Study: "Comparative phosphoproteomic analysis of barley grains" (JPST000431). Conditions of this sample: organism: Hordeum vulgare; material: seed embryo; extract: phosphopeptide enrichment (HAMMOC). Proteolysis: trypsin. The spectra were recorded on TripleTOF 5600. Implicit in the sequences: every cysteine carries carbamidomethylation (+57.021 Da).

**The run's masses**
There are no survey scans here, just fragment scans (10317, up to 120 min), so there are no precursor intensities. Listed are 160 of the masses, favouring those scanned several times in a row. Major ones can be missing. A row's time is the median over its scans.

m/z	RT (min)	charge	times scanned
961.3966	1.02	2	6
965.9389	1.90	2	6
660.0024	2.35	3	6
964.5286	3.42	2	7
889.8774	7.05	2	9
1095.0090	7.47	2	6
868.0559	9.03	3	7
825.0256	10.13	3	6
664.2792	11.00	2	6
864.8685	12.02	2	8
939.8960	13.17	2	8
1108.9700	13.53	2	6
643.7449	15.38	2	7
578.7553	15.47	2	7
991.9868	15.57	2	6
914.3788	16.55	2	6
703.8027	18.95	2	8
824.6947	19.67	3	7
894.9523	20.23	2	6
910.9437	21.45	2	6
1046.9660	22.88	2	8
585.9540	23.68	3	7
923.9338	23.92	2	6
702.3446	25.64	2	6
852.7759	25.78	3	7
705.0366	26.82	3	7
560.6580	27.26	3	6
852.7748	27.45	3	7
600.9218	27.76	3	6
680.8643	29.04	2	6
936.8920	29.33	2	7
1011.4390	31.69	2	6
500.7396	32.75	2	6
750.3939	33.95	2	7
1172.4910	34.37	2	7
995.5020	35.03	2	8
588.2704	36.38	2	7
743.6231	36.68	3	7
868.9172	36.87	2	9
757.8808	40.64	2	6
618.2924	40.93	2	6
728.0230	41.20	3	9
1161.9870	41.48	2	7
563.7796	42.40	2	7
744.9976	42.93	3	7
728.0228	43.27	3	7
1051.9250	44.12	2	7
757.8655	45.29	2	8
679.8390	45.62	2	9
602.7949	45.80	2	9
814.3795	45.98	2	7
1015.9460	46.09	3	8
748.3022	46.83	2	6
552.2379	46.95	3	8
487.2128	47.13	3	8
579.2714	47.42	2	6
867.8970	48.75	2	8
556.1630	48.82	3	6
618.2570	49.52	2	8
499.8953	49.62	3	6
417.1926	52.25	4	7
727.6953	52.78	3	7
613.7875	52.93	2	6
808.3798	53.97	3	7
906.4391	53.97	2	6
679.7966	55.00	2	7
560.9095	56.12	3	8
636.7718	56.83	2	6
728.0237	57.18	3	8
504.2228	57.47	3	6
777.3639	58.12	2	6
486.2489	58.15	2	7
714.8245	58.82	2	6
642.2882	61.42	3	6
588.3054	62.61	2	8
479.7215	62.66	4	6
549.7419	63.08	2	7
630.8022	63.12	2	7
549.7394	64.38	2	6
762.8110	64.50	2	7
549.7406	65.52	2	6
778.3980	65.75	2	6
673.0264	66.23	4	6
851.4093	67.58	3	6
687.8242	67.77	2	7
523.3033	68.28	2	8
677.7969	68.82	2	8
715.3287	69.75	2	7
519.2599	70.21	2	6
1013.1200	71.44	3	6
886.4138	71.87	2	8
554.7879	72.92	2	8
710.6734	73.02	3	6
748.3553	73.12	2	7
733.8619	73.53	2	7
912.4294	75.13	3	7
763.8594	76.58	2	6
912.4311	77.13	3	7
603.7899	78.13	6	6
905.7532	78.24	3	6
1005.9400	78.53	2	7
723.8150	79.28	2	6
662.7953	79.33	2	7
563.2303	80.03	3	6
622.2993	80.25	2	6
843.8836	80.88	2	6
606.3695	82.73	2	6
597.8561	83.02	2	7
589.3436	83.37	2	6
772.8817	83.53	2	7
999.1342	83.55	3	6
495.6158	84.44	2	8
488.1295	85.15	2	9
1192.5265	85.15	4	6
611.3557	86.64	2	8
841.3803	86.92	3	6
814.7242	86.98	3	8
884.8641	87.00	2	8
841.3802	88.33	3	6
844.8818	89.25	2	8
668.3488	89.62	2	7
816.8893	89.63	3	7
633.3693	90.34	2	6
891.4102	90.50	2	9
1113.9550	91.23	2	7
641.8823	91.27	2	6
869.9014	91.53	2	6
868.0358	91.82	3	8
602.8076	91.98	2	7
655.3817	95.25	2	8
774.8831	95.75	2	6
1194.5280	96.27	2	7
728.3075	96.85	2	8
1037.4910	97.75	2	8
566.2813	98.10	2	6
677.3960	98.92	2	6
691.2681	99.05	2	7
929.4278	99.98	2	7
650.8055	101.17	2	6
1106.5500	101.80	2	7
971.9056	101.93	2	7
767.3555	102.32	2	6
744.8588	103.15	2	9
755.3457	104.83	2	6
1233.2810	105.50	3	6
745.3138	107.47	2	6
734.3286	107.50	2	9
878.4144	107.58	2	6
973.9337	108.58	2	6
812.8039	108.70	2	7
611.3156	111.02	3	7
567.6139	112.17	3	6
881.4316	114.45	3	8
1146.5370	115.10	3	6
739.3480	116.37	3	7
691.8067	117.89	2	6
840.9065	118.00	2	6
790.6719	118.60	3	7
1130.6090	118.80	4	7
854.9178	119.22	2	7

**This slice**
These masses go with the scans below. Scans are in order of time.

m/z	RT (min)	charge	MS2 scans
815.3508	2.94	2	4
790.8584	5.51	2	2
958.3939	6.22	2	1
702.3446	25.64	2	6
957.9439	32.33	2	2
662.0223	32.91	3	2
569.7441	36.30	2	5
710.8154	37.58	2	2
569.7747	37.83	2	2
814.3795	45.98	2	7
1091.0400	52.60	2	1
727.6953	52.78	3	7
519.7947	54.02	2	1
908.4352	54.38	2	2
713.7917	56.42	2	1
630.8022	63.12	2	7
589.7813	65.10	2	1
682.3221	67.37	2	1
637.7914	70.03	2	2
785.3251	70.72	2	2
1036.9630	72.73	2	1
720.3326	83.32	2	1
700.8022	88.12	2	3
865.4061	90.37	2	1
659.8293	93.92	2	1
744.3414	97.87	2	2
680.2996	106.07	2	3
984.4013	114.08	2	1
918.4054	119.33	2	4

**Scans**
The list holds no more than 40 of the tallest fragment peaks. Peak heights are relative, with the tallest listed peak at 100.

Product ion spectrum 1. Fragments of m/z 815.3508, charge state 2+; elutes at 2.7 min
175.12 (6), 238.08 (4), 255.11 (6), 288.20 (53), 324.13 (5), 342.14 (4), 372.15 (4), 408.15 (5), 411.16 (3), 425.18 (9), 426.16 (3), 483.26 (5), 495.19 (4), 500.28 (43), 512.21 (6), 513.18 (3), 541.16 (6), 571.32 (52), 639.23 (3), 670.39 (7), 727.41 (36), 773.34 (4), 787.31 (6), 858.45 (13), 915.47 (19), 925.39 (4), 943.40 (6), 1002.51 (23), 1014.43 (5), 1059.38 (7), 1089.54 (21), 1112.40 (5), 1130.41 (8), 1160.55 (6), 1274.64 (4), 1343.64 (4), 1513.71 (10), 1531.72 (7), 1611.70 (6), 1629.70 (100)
Sequence: TSS[+79.9663]NASSGMGVAPDIR (confidence 75%) or TS[+79.9663]SNASSGMGVAPDIR (confidence 15%) or T[+79.9663]SSNASSGMGVAPDIR (confidence 5%)
The site of the modification is ambiguous.
Peak labels, taking the likeliest candidate:
- 175.12: y1
- 288.20: y2
- 372.15: b4-H3PO4
- 483.26: y4-NH3
- 500.28: y4
- 541.16: b5
- 571.32: y5
- 670.39: y6
- 727.41: y7
- 858.45: y8
- 915.47: y9
- 1002.51: y10
- 1059.38: b11
- 1089.54: y11
- 1112.40: b12-H2O
- 1130.41: b12
- 1343.64: y14-H3PO4
- 1629.70: precursor

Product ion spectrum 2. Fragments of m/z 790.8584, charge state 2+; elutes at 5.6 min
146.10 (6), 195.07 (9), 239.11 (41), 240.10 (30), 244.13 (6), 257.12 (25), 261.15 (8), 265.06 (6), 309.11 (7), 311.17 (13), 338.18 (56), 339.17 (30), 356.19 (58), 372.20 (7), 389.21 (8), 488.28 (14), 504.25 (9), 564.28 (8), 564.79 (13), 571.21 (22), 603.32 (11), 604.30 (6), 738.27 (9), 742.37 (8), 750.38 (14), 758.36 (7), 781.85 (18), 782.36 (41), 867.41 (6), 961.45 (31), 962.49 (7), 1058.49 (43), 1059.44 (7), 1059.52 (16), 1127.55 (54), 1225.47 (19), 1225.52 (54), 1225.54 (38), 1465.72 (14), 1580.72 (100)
Sequence: QQVPS[+79.9663]PNFDVQNK (confidence 99%)
Peak labels:
- 239.11: b2-H2O
- 240.10: b2-NH3
- 244.13: y2-NH3
- 257.12: b2
- 261.15: y2
- 265.06: internal-PS[+79.9663]
- 338.18: b3-H2O
- 356.19: b3
- 389.21: y3
- 488.28: y4
- 564.28: y10-H3PO4^2
- 603.32: y5
- 750.38: y6
- 781.85: precursor-H2O^2
- 782.36: precursor-NH3^2
- 1127.55: y10-H3PO4
- 1225.52: y10

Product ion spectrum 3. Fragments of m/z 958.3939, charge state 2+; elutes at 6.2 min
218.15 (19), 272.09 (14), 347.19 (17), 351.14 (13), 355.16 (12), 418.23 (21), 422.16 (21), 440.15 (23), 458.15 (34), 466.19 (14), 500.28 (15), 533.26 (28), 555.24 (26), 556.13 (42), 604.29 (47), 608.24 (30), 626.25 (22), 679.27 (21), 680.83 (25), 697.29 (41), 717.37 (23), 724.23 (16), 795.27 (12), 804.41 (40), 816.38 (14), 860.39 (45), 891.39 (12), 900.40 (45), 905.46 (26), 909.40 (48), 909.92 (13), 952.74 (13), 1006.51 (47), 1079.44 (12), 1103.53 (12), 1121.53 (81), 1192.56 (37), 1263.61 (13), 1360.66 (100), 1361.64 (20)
Sequence: DASS[+79.9663]DPAADTTSLADAEAK (confidence 65%) or DAS[+79.9663]SDPAADTTSLADAEAK (confidence 30%)
The site of the modification is ambiguous.
Peak labels, taking the likeliest candidate:
- 218.15: y2
- 347.19: y3
- 418.23: y4
- 458.15: b5-H3PO4
- 533.26: y5
- 556.13: b5
- 604.29: y6
- 626.25: b7-H3PO4
- 680.83: y14^2
- 717.37: y7
- 724.23: b7
- 795.27: b8
- 804.41: y8
- 816.38: y17-H3PO4^2
- 905.46: y9
- 909.40: precursor-H3PO4^2
- 1006.51: y10
- 1103.53: y11-H2O
- 1121.53: y11
- 1192.56: y12
- 1263.61: y13
- 1360.66: y14

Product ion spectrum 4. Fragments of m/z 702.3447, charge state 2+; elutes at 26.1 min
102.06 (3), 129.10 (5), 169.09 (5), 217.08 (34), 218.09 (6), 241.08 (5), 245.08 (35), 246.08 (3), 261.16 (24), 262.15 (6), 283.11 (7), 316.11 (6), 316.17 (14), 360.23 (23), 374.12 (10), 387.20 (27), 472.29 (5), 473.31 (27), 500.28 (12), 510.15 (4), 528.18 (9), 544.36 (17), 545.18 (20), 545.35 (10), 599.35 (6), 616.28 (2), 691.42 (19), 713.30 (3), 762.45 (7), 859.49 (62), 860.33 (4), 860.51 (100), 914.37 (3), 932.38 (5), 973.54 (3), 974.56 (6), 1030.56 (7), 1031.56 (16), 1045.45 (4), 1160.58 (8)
Sequence: DEEGNPAFAIVNK (confidence 95%)
Peak labels:
- 102.06: imm. E
- 129.10: y1-H2O
- 217.08: a2
- 245.08: b2
- 261.16: y2
- 360.23: y3
- 374.12: b3
- 387.20: internal-PAFA
- 473.31: y4
- 545.18: b5
- 691.42: y6
- 762.45: y7
- 859.49: y8
- 860.33: b8
- 914.37: b9-NH3
- 973.54: y9
- 1030.56: y10

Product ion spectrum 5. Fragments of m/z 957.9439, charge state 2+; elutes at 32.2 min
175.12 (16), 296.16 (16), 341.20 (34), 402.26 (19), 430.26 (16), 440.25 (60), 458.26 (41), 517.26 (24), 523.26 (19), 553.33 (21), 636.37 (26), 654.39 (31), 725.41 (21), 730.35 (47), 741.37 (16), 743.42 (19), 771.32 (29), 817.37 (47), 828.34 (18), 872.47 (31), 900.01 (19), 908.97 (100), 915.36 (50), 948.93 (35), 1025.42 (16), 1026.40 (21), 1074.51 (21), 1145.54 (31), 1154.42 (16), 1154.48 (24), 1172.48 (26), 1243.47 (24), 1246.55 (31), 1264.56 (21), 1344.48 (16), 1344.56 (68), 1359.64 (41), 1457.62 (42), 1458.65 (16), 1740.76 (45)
Sequence: none found

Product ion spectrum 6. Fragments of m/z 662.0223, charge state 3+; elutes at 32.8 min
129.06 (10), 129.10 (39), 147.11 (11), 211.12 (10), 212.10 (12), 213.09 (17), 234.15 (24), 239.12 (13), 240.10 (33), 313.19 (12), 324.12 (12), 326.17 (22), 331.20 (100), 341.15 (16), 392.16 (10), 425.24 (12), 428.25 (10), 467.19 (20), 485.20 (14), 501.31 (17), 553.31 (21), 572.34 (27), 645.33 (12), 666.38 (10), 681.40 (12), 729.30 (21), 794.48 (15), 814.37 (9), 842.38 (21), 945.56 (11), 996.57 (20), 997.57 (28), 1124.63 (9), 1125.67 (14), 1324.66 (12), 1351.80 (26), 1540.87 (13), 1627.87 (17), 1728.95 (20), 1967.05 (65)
Sequence: QQTSGMGGIKPDLVAGIPSK (confidence 90%)
Peak labels:
- 129.10: y1-H2O
- 147.11: y1
- 213.09: internal-PD
- 234.15: y2
- 239.12: b2-H2O
- 240.10: b2-NH3
- 313.19: y3-H2O
- 326.17: internal-PDL
- 331.20: y3
- 341.15: b3-NH3
- 485.20: b5-NH3
- 501.31: y5
- 572.34: y6
- 729.30: b8-H2O
- 842.38: b9-H2O
- 996.57: y10
- 1351.80: y14

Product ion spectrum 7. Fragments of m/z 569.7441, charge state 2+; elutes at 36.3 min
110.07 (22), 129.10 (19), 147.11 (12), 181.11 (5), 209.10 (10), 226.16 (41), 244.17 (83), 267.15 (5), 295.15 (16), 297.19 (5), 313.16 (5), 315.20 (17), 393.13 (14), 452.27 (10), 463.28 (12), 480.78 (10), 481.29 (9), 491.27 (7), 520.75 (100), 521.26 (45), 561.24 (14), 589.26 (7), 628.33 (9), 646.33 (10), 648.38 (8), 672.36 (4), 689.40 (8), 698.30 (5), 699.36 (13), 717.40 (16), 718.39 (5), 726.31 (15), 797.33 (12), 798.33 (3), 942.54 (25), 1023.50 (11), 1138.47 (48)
Sequence: S[+79.9663]RS[+79.9663]PVHAPK (confidence 99%)
Peak labels:
- 110.07: imm. H
- 129.10: y1-H2O
- 147.11: y1
- 181.11: internal-HA-CO
- 209.10: internal-HA
- 226.16: y2-H2O
- 244.17: y2
- 315.20: y3
- 393.13: b3-H3PO4
- 520.75: precursor-H3PO4^2
- 589.26: b5-H3PO4
- 648.38: y6
- 717.40: y7-H3PO4
- 726.31: b6-H3PO4
- 797.33: b7-H3PO4
- 1138.47: precursor

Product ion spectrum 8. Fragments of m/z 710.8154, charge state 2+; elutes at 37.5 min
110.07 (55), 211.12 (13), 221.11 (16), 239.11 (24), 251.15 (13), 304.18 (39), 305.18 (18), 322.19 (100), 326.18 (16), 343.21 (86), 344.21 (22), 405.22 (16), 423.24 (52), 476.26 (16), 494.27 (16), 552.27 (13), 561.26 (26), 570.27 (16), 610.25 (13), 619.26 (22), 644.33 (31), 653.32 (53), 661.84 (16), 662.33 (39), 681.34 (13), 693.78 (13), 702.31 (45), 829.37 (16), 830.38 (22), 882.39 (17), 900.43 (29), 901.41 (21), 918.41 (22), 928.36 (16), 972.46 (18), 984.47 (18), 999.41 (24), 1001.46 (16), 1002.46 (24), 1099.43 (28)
Sequence: ALHTAGEGSSS[+79.9663]PAR (confidence 45%) or ALHTAGEGS[+79.9663]SSPAR (confidence 15%) or ALHTAGEGSS[+79.9663]SPAR (confidence 5%)
The site of the modification is ambiguous.
Peak labels, taking the likeliest candidate:
- 110.07: imm. H
- 221.11: internal-HT-H2O
- 239.11: internal-HT
- 304.18: b3-H2O
- 322.19: b3
- 326.18: y3-NH3
- 343.21: y3
- 405.22: b4-H2O
- 423.24: b4
- 476.26: b5-H2O
- 494.27: b5
- 610.25: y12-NH3^2
- 662.33: b7-H2O
- 702.31: precursor-NH3^2
- 829.37: y9-H3PO4
- 900.43: y10-H3PO4
- 1001.46: y11-H3PO4
- 1099.43: y11

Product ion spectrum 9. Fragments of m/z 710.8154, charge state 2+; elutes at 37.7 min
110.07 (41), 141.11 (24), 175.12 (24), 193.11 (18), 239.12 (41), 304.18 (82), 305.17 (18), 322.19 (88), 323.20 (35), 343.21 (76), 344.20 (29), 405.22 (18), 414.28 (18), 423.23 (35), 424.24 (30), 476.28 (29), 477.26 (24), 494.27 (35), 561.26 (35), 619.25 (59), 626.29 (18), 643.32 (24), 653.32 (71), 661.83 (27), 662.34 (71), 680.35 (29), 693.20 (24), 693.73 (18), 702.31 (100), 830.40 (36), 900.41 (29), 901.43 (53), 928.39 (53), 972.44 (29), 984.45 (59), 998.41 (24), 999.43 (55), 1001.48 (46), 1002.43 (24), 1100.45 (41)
Sequence: ALHTAGEGSSS[+79.9663]PAR (confidence 60%) or ALHTAGEGS[+79.9663]SSPAR (confidence 10%) or ALHTAGEGSS[+79.9663]SPAR (confidence 10%)
The site of the modification is ambiguous.
Peak labels, taking the likeliest candidate:
- 110.07: imm. H
- 175.12: y1
- 239.12: internal-HT
- 304.18: b3-H2O
- 322.19: b3
- 343.21: y3
- 405.22: b4-H2O
- 423.23: b4
- 494.27: b5
- 643.32: y7-H3PO4
- 661.83: precursor-H3PO4^2
- 662.34: b7-H2O
- 702.31: precursor-NH3^2
- 900.41: y10-H3PO4
- 998.41: y10
- 1001.48: y11-H3PO4

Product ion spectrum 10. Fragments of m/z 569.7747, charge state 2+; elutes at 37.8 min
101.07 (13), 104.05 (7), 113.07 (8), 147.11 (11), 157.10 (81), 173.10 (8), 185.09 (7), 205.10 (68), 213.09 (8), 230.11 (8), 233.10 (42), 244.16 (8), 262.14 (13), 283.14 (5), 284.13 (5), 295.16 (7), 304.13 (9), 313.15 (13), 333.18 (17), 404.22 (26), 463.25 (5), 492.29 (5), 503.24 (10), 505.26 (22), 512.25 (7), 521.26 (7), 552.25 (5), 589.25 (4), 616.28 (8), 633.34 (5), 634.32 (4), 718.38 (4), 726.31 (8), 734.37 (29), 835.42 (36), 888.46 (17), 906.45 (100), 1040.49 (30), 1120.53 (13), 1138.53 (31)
Sequence: TMATTQTAADK (confidence 99%)
Peak labels:
- 101.07: imm. Q
- 104.05: imm. M
- 205.10: a2
- 233.10: b2
- 262.14: y2
- 304.13: b3
- 333.18: y3
- 404.22: y4
- 505.26: y5
- 616.28: b6-H2O
- 734.37: y7
- 835.42: y8
- 888.46: y9-H2O
- 906.45: y9

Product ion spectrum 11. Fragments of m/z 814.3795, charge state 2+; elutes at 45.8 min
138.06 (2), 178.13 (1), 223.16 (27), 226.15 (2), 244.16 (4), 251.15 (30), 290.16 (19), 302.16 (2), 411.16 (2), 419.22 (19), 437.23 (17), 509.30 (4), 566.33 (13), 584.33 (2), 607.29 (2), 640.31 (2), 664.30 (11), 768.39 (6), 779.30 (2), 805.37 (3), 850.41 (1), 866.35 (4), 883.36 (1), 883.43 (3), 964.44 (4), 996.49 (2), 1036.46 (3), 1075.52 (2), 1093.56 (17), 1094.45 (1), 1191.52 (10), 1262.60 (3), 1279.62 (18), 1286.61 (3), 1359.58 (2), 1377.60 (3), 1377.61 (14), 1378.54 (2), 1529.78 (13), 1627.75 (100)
Sequence: HIWPLDSDGPVS[+79.9663]PK (confidence 99%)
Peak labels:
- 223.16: a2
- 226.15: y2-H2O
- 244.16: y2
- 251.15: b2
- 411.16: y3
- 419.22: b3-H2O
- 437.23: b3
- 509.30: y5-H3PO4
- 566.33: y6-H3PO4
- 607.29: y5
- 640.31: y12-H3PO4^2
- 664.30: y6
- 768.39: y8-H3PO4
- 805.37: precursor-H2O^2
- 866.35: y8
- 883.43: y9-H3PO4
- 964.44: b8
- 996.49: y10-H3PO4
- 1093.56: y11-H3PO4
- 1191.52: y11
- 1279.62: y12-H3PO4
- 1286.61: b12-H3PO4
- 1359.58: y12-H2O
- 1377.61: y12
- 1627.75: precursor

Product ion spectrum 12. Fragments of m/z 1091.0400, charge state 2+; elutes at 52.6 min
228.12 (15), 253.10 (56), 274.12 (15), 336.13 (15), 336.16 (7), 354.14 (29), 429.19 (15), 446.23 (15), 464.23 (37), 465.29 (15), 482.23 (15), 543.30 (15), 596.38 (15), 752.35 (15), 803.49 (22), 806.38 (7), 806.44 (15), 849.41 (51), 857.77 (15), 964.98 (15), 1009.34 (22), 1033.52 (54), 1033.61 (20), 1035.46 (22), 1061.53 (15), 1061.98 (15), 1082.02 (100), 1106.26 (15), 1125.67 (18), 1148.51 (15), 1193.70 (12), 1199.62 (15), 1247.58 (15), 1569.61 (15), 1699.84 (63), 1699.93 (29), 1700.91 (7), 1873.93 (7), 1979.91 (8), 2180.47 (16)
Sequence: DHTKPVQQVLADMTNGGVDR (confidence 90%)
Peak labels:
- 253.10: b2
- 336.13: b3-H2O
- 354.14: b3
- 446.23: y4
- 464.23: b4-H2O
- 482.23: b4
- 752.35: y14^2
- 964.98: y18^2
- 1033.52: y19^2
- 1035.46: y10
- 1082.02: precursor-H2O^2
- 1148.51: y11
- 1247.58: y12
- 1699.84: y16
- 1873.93: b18-H2O

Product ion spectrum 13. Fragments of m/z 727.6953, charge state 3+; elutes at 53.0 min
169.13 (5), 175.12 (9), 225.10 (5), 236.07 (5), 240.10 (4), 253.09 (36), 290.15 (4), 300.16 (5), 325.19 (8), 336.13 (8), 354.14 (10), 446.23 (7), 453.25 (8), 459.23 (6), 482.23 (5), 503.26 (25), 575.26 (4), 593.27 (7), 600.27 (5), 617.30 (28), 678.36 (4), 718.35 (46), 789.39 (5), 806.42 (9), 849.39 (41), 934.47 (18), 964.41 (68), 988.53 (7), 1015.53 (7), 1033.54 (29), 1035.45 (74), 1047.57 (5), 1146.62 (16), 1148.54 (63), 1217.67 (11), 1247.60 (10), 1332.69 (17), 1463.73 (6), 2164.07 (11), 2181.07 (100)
Same neutral mass as scan 12, in a different charge state and at about the same time. The peaks in common include scan 12's b2, b3, b4, y4, y10 and y12.
Sequence: DHTKPVQQVLADMTNGGVDR (confidence 99%)
Peak labels:
- 175.12: y1
- 225.10: a2
- 253.09: b2
- 290.15: y2
- 300.16: internal-LAD
- 325.19: internal-PVQ
- 336.13: b3-H2O
- 354.14: b3
- 446.23: y4
- 453.25: internal-PVQQ
- 459.23: b8-NH3^2
- 482.23: b4
- 503.26: y5
- 600.27: y6-NH3
- 617.30: y6
- 678.36: b6
- 718.35: y7
- 789.39: b7-NH3
- 806.42: b7
- 849.39: y8
- 934.47: b8
- 964.41: y9
- 1015.53: b9-H2O
- 1033.54: b9
- 1035.45: y10
- 1146.62: b10
- 1148.54: y11
- 1217.67: b11
- 1247.60: y12
- 1332.69: b12
- 1463.73: b13
- 2181.07: precursor

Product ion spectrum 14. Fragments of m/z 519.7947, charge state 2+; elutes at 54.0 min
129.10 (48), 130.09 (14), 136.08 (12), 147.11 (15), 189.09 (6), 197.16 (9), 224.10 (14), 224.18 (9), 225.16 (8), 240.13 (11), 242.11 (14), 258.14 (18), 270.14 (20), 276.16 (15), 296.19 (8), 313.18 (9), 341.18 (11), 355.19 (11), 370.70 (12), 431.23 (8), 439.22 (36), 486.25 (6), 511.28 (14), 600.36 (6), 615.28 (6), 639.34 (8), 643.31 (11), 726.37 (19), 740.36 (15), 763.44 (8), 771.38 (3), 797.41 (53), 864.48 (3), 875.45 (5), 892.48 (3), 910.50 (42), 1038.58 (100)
Sequence: KLASTVYEK (confidence 99%)
Peak labels:
- 129.10: y1-H2O
- 130.09: y1-NH3
- 136.08: imm. Y
- 147.11: y1
- 224.18: b2-H2O
- 225.16: b2-NH3
- 258.14: y2-H2O
- 276.16: y2
- 296.19: b3-NH3
- 439.22: y3
- 511.28: precursor-NH3^2
- 639.34: y5
- 726.37: y6
- 763.44: b7
- 797.41: y7
- 875.45: b8-NH3
- 892.48: b8
- 910.50: y8
- 1038.58: precursor

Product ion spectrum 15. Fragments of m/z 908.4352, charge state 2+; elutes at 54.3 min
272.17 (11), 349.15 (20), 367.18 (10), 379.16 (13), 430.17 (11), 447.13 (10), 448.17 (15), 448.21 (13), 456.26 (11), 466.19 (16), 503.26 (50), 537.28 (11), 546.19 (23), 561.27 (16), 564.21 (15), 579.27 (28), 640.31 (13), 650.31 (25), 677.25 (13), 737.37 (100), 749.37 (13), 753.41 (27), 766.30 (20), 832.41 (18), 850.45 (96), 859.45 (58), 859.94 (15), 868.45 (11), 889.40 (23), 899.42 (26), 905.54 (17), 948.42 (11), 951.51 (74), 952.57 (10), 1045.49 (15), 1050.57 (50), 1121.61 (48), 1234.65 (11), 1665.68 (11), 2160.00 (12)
Sequence: [+42.0106]-TS[+79.9663]PSSLAVTLPHPSSGR (confidence 90%) or [+42.0106]-T[+79.9663]SPSSLAVTLPHPSSGR (confidence 5%)
The site of the modification is ambiguous.
Peak labels, taking the likeliest candidate:
- 503.26: y5
- 640.31: y6
- 677.25: b6-H2O
- 737.37: y7
- 753.41: y15^2
- 766.30: b7
- 850.45: y8
- 859.45: precursor-H3PO4^2
- 868.45: b9-H3PO4
- 899.42: precursor-H2O^2
- 948.42: b9-H2O
- 951.51: y9
- 1050.57: y10
- 1121.61: y11

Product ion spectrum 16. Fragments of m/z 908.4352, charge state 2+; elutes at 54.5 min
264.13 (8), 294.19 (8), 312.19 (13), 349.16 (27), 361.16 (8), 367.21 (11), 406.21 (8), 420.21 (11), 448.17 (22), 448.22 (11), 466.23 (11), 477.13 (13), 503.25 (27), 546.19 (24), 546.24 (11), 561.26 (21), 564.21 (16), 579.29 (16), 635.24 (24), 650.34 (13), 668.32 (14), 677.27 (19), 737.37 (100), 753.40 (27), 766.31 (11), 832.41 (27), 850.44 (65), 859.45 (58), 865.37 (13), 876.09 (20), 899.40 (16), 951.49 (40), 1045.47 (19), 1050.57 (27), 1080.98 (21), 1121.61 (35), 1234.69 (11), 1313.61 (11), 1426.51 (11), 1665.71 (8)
Same precursor as scan 15 and at about the same time. Shared peaks include that scan's y5, y7, y8, y9, y10, y11 and y15^2.
Sequence: [+42.0106]-TS[+79.9663]PSSLAVTLPHPSSGR (confidence 85%) or [+42.0106]-T[+79.9663]SPSSLAVTLPHPSSGR (confidence 10%)
The site of the modification is ambiguous.
Peak labels, taking the likeliest candidate:
- 312.19: internal-TLP
- 406.21: y4
- 477.13: b4-H2O
- 503.25: y5
- 668.32: b7-H3PO4
- 737.37: y7
- 753.40: y15^2
- 766.31: b7
- 850.44: y8
- 859.45: precursor-H3PO4^2
- 865.37: b8
- 951.49: y9
- 1050.57: y10
- 1121.61: y11
- 1234.69: y12
- 1313.61: b12

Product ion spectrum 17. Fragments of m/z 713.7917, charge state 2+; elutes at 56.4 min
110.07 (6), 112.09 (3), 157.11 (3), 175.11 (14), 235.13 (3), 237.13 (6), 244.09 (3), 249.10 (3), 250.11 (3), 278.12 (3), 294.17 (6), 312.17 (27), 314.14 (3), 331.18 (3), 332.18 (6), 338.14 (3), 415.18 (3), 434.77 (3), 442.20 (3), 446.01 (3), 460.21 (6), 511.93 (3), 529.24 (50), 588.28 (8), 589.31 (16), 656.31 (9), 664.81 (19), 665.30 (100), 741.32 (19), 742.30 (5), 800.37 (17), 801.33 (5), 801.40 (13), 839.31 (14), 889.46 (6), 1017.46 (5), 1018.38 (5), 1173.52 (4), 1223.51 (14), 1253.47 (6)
Sequence: SSRES[+79.9663]PDFEHR (confidence 99%)
Peak labels:
- 294.17: y2-H2O
- 312.17: y2
- 331.18: b3
- 442.20: b4-H2O
- 460.21: b4
- 529.24: b5-H3PO4
- 588.28: y4
- 664.81: precursor-H3PO4^2
- 741.32: b7-H3PO4
- 800.37: y6
- 839.31: b7

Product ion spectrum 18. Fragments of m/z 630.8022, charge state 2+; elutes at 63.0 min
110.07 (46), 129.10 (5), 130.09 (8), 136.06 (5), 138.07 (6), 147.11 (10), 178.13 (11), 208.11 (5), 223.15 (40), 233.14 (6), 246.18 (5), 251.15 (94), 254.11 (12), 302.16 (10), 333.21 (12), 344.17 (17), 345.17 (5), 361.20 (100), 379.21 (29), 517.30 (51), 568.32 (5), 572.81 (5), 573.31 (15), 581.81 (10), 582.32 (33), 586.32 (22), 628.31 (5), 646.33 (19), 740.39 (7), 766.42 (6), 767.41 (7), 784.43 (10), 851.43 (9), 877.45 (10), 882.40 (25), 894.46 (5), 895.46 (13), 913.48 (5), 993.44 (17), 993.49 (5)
Sequence: HLQPTS[+79.9663]PSSVK (confidence 98%)
Peak labels:
- 110.07: imm. H
- 129.10: y1-H2O
- 130.09: y1-NH3
- 147.11: y1
- 223.15: a2
- 233.14: b2-H2O
- 246.18: y2
- 251.15: b2
- 333.21: y3
- 361.20: b3-H2O
- 379.21: b3
- 517.30: y5
- 581.81: precursor-H3PO4^2
- 586.32: y6-H3PO4
- 646.33: b6-H3PO4
- 784.43: y8-H3PO4
- 882.40: y8
- 993.44: y9-NH3

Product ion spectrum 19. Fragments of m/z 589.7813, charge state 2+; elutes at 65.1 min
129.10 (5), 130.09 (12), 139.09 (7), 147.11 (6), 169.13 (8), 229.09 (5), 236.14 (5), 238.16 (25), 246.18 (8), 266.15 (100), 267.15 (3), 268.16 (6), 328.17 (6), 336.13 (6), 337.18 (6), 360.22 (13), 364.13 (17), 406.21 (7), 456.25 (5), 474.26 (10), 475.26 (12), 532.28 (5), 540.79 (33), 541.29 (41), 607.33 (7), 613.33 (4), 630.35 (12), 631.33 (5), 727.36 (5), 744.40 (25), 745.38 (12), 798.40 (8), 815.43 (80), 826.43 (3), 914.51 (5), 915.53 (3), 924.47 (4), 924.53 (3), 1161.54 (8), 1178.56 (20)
Sequence: S[+79.9663]PVANGVNGGVK (confidence 99%)
Peak labels:
- 129.10: y1-H2O
- 130.09: y1-NH3
- 229.09: internal-NGG
- 246.18: y2
- 266.15: b3-H3PO4
- 268.16: internal-PVA
- 336.13: a3
- 337.18: b4-H3PO4
- 360.22: y4
- 364.13: b3
- 474.26: y5
- 540.79: precursor-H3PO4^2
- 607.33: b7-H3PO4
- 613.33: y7-NH3
- 630.35: y7
- 727.36: y8-NH3
- 744.40: y8
- 798.40: y9-NH3
- 815.43: y9
- 914.51: y10
- 1178.56: precursor

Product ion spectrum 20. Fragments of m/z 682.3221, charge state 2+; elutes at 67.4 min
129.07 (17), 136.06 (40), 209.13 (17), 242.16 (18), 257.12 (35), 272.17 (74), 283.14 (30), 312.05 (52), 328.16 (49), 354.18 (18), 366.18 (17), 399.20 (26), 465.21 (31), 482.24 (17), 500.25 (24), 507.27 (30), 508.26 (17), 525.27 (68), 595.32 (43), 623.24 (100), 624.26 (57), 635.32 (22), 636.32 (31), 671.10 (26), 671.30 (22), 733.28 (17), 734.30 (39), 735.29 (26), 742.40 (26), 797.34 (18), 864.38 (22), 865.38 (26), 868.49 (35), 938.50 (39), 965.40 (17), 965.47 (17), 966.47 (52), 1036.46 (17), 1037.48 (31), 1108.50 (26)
Sequence: AGQAATIQPSS[+79.9663]PR (confidence 90%) or AGQAATIQPS[+79.9663]SPR (confidence 5%)
The site of the modification is ambiguous.
Peak labels, taking the likeliest candidate:
- 129.07: b2
- 257.12: b3
- 272.17: y2
- 328.16: b4
- 399.20: b5
- 482.24: b6-H2O
- 500.25: b6
- 525.27: y5-H3PO4
- 595.32: b7-H2O
- 623.24: y5
- 734.30: y6-NH3
- 938.50: y9-H3PO4
- 1036.46: y9

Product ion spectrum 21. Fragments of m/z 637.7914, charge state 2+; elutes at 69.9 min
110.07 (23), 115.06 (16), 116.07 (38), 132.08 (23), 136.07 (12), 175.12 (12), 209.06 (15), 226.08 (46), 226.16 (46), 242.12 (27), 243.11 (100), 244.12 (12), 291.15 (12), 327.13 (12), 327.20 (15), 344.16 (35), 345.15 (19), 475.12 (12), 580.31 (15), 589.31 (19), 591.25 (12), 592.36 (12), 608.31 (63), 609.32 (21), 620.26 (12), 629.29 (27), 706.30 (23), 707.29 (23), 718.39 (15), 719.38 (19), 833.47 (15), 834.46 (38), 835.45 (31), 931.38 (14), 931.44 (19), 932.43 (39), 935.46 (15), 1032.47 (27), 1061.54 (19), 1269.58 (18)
Sequence: NQTPKPPATGS[+79.9663]P (confidence 80%) or NQTPKPPAT[+79.9663]GSP (confidence 5%)
The site of the modification is ambiguous.
Peak labels, taking the likeliest candidate:
- 116.07: y1
- 226.08: b2-NH3
- 226.16: internal-PK
- 242.12: y3-H3PO4
- 243.11: b2
- 327.13: b3-NH3
- 344.16: b3
- 608.31: y7-H3PO4
- 629.29: precursor-NH3^2
- 834.46: b8
- 931.44: y9
- 1032.47: y10
- 1061.54: b11-H3PO4

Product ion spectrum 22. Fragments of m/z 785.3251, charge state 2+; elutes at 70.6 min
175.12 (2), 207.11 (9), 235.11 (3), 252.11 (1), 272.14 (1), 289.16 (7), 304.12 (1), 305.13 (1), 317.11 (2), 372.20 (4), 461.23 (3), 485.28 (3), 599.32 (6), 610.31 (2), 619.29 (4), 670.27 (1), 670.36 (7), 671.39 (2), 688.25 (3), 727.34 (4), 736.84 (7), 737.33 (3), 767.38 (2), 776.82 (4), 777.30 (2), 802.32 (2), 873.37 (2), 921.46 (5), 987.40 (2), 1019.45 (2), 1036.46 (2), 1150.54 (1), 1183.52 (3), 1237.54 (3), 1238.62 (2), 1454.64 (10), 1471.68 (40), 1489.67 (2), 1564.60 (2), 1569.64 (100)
Sequence: SFSNDHNANLT[+79.9663]NR (confidence 99%)
Peak labels:
- 175.12: y1
- 207.11: a2
- 235.11: b2
- 272.14: y2-NH3
- 289.16: y2
- 372.20: y3-H3PO4
- 461.23: y8-H3PO4^2
- 485.28: y4-H3PO4
- 599.32: y5-H3PO4
- 619.29: y11-H3PO4^2
- 670.27: b6-H2O
- 670.36: y6-H3PO4
- 776.82: precursor-NH3^2
- 802.32: b7
- 873.37: b8
- 921.46: y8-H3PO4
- 987.40: b9
- 1019.45: y8
- 1150.54: y10-H3PO4
- 1183.52: b11-H3PO4

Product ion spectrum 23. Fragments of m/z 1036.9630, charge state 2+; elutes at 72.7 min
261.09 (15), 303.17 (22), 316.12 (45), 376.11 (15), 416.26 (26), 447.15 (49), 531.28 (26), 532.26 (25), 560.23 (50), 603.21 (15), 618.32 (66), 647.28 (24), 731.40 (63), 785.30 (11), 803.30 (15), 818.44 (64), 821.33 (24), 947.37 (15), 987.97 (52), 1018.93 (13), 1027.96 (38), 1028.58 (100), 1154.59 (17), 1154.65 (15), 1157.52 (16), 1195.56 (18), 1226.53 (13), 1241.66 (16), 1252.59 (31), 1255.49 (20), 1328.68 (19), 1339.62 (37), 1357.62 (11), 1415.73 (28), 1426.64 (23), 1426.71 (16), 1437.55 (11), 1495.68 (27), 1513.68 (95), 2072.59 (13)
Sequence: ADEMISSSGS[+79.9663]PLSLSDLQR (confidence 99%)
Peak labels:
- 303.17: y2
- 316.12: b3
- 416.26: y3
- 447.15: b4
- 531.28: y4
- 560.23: b5
- 618.32: y5
- 647.28: b6
- 731.40: y6
- 818.44: y7
- 821.33: b8
- 947.37: b10-H3PO4
- 987.97: precursor-H3PO4^2
- 1027.96: precursor-H2O^2
- 1028.58: y9
- 1157.52: b12-H3PO4
- 1195.56: y10
- 1241.66: y12-H3PO4
- 1252.59: y11
- 1255.49: b12
- 1328.68: y13-H3PO4
- 1339.62: y12
- 1357.62: b14-H3PO4
- 1415.73: y14-H3PO4
- 1426.64: y13
- 1495.68: y14-H2O
- 1513.68: y14

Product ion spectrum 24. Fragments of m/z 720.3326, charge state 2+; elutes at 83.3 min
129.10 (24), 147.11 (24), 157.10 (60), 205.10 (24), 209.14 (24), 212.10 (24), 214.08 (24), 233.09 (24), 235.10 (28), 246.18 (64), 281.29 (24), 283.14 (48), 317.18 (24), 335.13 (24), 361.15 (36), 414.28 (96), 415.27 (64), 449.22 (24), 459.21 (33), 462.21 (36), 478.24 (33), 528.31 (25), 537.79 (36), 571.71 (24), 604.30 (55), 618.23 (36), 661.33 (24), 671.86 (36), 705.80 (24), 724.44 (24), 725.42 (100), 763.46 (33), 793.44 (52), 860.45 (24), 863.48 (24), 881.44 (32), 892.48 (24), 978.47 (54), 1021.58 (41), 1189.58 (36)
Sequence: TMQTSS[+79.9663]PVNPAVK (confidence 65%) or TMQTS[+79.9663]SPVNPAVK (confidence 35%)
The site of the modification is ambiguous.
Peak labels, taking the likeliest candidate:
- 129.10: y1-H2O
- 233.09: b2
- 246.18: y2
- 361.15: b3
- 414.28: y4
- 462.21: b4
- 528.31: y5
- 604.30: y11^2
- 724.44: y7
- 978.47: y9
- 1189.58: y11-H2O

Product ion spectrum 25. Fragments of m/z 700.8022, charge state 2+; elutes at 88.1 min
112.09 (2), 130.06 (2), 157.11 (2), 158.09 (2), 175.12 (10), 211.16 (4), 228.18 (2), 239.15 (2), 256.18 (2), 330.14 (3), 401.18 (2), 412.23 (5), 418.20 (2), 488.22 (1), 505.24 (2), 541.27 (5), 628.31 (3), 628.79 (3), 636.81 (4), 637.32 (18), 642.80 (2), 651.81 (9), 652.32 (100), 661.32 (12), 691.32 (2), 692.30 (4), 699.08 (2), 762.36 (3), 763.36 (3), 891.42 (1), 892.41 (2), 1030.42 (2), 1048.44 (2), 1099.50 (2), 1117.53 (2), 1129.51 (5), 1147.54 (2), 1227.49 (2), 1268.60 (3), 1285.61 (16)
Sequence: RVSS[+79.9663]EAWSAGDR (confidence 60%) or RVS[+79.9663]SEAWSAGDR (confidence 35%)
The site of the modification is ambiguous.
Peak labels, taking the likeliest candidate:
- 112.09: imm. R-NH3
- 158.09: y1-NH3
- 175.12: y1
- 228.18: a2
- 239.15: b2-NH3
- 256.18: b2
- 330.14: y3-NH3
- 401.18: y4-NH3
- 412.23: b4-H3PO4
- 418.20: y4
- 488.22: y5-NH3
- 505.24: y5
- 541.27: b5-H3PO4
- 651.81: precursor-H3PO4^2
- 691.32: y6
- 692.30: precursor-NH3^2
- 762.36: y7
- 1227.49: y11-NH3

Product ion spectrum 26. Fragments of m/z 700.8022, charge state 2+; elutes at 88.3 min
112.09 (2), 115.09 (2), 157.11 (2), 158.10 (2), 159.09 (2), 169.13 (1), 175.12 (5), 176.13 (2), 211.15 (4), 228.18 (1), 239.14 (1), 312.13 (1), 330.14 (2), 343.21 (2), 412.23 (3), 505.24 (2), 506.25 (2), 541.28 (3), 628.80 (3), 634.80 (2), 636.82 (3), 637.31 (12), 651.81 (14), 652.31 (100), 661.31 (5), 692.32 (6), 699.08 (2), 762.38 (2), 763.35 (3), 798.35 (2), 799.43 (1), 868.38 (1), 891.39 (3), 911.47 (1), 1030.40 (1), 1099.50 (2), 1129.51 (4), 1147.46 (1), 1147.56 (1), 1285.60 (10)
Sequence: RVSS[+79.9663]EAWSAGDR (confidence 85%)
Peak labels:
- 112.09: imm. R-NH3
- 175.12: y1
- 330.14: y3-NH3
- 343.21: b3
- 412.23: b4-H3PO4
- 505.24: y5
- 541.28: b5-H3PO4
- 651.81: precursor-H3PO4^2
- 891.39: y8

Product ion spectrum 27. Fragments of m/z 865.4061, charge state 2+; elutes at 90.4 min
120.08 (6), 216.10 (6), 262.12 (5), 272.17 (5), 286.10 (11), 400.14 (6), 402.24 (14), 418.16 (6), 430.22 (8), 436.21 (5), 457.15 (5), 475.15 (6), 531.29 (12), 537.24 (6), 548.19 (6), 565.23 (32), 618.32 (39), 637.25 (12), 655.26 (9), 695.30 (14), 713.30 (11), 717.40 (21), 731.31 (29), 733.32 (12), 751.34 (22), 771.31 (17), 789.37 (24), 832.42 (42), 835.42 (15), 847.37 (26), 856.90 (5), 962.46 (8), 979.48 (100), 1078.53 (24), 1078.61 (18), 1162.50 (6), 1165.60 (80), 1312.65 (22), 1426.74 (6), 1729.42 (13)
Sequence: DSTNFSVFDVSENLR (confidence 99%)
Peak labels:
- 120.08: imm. F
- 216.10: internal-TN
- 262.12: internal-NF
- 286.10: b3-H2O
- 402.24: y3
- 418.16: b4
- 531.29: y4
- 548.19: b5-NH3
- 565.23: b5
- 618.32: y5
- 717.40: y6
- 733.32: b7-H2O
- 751.34: b7
- 832.42: y7
- 856.90: precursor-NH3^2
- 962.46: y8-NH3
- 979.48: y8
- 1165.60: y10
- 1312.65: y11

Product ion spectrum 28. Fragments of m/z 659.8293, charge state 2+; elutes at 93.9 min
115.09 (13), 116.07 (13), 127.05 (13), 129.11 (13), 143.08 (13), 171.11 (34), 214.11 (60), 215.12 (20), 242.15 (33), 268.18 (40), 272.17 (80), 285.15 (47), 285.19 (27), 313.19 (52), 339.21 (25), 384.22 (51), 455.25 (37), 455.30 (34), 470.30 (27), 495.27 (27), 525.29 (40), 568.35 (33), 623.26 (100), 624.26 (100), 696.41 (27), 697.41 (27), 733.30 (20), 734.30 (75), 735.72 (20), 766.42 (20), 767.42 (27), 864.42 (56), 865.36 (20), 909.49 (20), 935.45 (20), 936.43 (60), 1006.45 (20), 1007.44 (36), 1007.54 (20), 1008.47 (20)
Sequence: AAAVAAIQPSS[+79.9663]PR (confidence 90%) or AAAVAAIQPS[+79.9663]SPR (confidence 5%)
The site of the modification is ambiguous.
Peak labels, taking the likeliest candidate:
- 115.09: a2
- 171.11: internal-AV
- 214.11: b3
- 242.15: internal-IQ
- 272.17: y2
- 313.19: b4
- 384.22: b5
- 455.25: b6
- 525.29: y5-H3PO4
- 568.35: b7
- 623.26: y5
- 696.41: b8
- 733.30: y6-H2O
- 734.30: y6-NH3
- 766.42: y7-H3PO4
- 935.45: y8
- 1007.54: y10-H3PO4

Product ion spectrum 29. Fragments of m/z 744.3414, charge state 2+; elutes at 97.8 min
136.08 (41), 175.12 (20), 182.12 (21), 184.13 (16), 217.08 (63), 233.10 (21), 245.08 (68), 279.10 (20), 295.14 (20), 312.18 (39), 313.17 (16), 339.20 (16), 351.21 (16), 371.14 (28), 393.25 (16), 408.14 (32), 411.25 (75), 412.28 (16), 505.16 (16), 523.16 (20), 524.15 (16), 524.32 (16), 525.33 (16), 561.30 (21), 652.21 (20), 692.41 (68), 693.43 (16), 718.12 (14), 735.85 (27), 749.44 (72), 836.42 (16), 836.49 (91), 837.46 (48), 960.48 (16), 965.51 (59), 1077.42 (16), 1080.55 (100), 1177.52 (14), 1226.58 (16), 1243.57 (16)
Sequence: DEYDESGPAIVHR (confidence 99%)
Peak labels:
- 175.12: y1
- 217.08: a2
- 245.08: b2
- 279.10: internal-YD
- 312.18: y2
- 408.14: b3
- 411.25: y3
- 505.16: b4-H2O
- 523.16: b4
- 652.21: b5
- 692.41: y6
- 749.44: y7
- 965.51: y9
- 1077.42: b10
- 1080.55: y10
- 1226.58: y11-NH3

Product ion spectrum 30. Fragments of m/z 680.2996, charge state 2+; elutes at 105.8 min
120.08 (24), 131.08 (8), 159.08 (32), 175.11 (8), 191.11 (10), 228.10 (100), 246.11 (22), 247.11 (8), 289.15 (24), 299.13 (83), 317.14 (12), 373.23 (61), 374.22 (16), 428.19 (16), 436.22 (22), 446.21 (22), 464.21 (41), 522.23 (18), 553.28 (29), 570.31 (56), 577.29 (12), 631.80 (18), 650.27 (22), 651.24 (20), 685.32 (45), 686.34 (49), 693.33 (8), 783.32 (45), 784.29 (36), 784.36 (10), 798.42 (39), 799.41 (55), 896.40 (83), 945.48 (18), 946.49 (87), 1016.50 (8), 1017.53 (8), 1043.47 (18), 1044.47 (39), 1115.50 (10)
Sequence: TGSAFIDQS[+79.9663]PTR (confidence 95%)
Peak labels:
- 120.08: imm. F
- 131.08: a2
- 159.08: b2
- 228.10: b3-H2O
- 246.11: b3
- 299.13: b4-H2O
- 373.23: y3
- 436.22: a5
- 446.21: b5-H2O
- 464.21: b5
- 522.23: y8^2
- 570.31: y5-H3PO4
- 577.29: b6
- 650.27: y5-H2O
- 651.24: y5-NH3
- 685.32: y6-H3PO4
- 783.32: y6
- 798.42: y7-H3PO4
- 896.40: y7
- 945.48: y8-H3PO4
- 1016.50: y9-H3PO4
- 1043.47: y8

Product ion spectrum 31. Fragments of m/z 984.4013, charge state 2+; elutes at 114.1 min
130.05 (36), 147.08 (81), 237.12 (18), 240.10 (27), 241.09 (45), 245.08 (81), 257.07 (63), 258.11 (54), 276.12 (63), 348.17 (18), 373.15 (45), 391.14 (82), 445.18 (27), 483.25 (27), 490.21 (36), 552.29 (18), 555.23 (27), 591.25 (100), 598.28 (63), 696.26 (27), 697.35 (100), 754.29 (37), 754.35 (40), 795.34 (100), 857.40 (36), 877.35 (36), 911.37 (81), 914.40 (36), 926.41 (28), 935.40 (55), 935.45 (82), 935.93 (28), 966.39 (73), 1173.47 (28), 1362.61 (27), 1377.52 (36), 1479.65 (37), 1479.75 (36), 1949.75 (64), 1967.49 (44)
Sequence: VDS[+79.9663]KGEVCGTTYTVDEQ (confidence 99%)
Peak labels:
- 130.05: y1-NH3
- 147.08: y1
- 276.12: y2
- 391.14: y3
- 490.21: y4
- 591.25: y5
- 598.28: b6-H3PO4
- 696.26: b6
- 697.35: b7-H3PO4
- 795.34: b7
- 877.35: y15^2
- 911.37: b16^2
- 914.40: b9-H3PO4
- 935.40: precursor-H3PO4^2
- 1173.47: y10
- 1377.52: b12
- 1479.65: b14-H3PO4

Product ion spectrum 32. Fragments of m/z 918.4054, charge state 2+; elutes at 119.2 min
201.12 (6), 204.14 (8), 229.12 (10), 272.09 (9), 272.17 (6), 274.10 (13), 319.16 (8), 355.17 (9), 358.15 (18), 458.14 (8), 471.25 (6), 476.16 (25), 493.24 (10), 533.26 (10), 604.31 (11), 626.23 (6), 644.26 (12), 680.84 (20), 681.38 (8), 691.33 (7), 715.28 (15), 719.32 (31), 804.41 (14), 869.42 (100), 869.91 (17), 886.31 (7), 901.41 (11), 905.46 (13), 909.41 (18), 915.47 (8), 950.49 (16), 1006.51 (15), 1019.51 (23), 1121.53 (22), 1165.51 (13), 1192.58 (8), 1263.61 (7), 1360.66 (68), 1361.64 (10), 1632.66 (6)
Sequence: DASSDPAADTTSLADAEAK (confidence 90%)
Peak labels:
- 201.12: y2-NH3
- 274.10: b3
- 458.14: b5-H2O
- 476.16: b5
- 533.26: y5
- 644.26: b7
- 680.84: y14^2
- 715.28: b8
- 804.41: y8
- 905.46: y9
- 909.41: precursor-H2O^2
- 1006.51: y10
- 1121.53: y11
- 1192.58: y12
- 1263.61: y13
- 1360.66: y14

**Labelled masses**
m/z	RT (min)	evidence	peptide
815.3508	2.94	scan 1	TSS[+79.9663]NASSGMGVAPDIR (site uncertain)
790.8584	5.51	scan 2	QQVPS[+79.9663]PNFDVQNK
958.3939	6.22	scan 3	DASS[+79.9663]DPAADTTSLADAEAK (site uncertain)
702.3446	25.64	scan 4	DEEGNPAFAIVNK
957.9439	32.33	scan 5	no label
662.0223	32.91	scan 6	QQTSGMGGIKPDLVAGIPSK
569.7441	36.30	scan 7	S[+79.9663]RS[+79.9663]PVHAPK
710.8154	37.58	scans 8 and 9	ALHTAGEGSSS[+79.9663]PAR (uncertain)
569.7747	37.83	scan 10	TMATTQTAADK
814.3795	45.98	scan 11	HIWPLDSDGPVS[+79.9663]PK
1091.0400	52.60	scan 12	DHTKPVQQVLADMTNGGVDR
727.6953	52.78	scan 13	DHTKPVQQVLADMTNGGVDR
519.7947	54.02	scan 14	KLASTVYEK
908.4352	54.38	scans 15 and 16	[+42.0106]-TS[+79.9663]PSSLAVTLPHPSSGR (site uncertain)
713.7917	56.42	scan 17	SSRES[+79.9663]PDFEHR
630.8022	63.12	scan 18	HLQPTS[+79.9663]PSSVK
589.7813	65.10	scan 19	S[+79.9663]PVANGVNGGVK
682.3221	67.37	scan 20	AGQAATIQPSS[+79.9663]PR (site uncertain)
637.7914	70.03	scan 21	NQTPKPPATGS[+79.9663]P (site uncertain)
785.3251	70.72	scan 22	SFSNDHNANLT[+79.9663]NR
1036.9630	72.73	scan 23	ADEMISSSGS[+79.9663]PLSLSDLQR
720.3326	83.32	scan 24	TMQTSS[+79.9663]PVNPAVK (site uncertain)
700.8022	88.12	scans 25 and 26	RVSS[+79.9663]EAWSAGDR
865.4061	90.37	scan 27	DSTNFSVFDVSENLR
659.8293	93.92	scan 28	AAAVAAIQPSS[+79.9663]PR (site uncertain)
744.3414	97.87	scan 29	DEYDESGPAIVHR
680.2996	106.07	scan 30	TGSAFIDQS[+79.9663]PTR
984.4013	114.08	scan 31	VDS[+79.9663]KGEVCGTTYTVDEQ
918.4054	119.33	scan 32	DASSDPAADTTSLADAEAK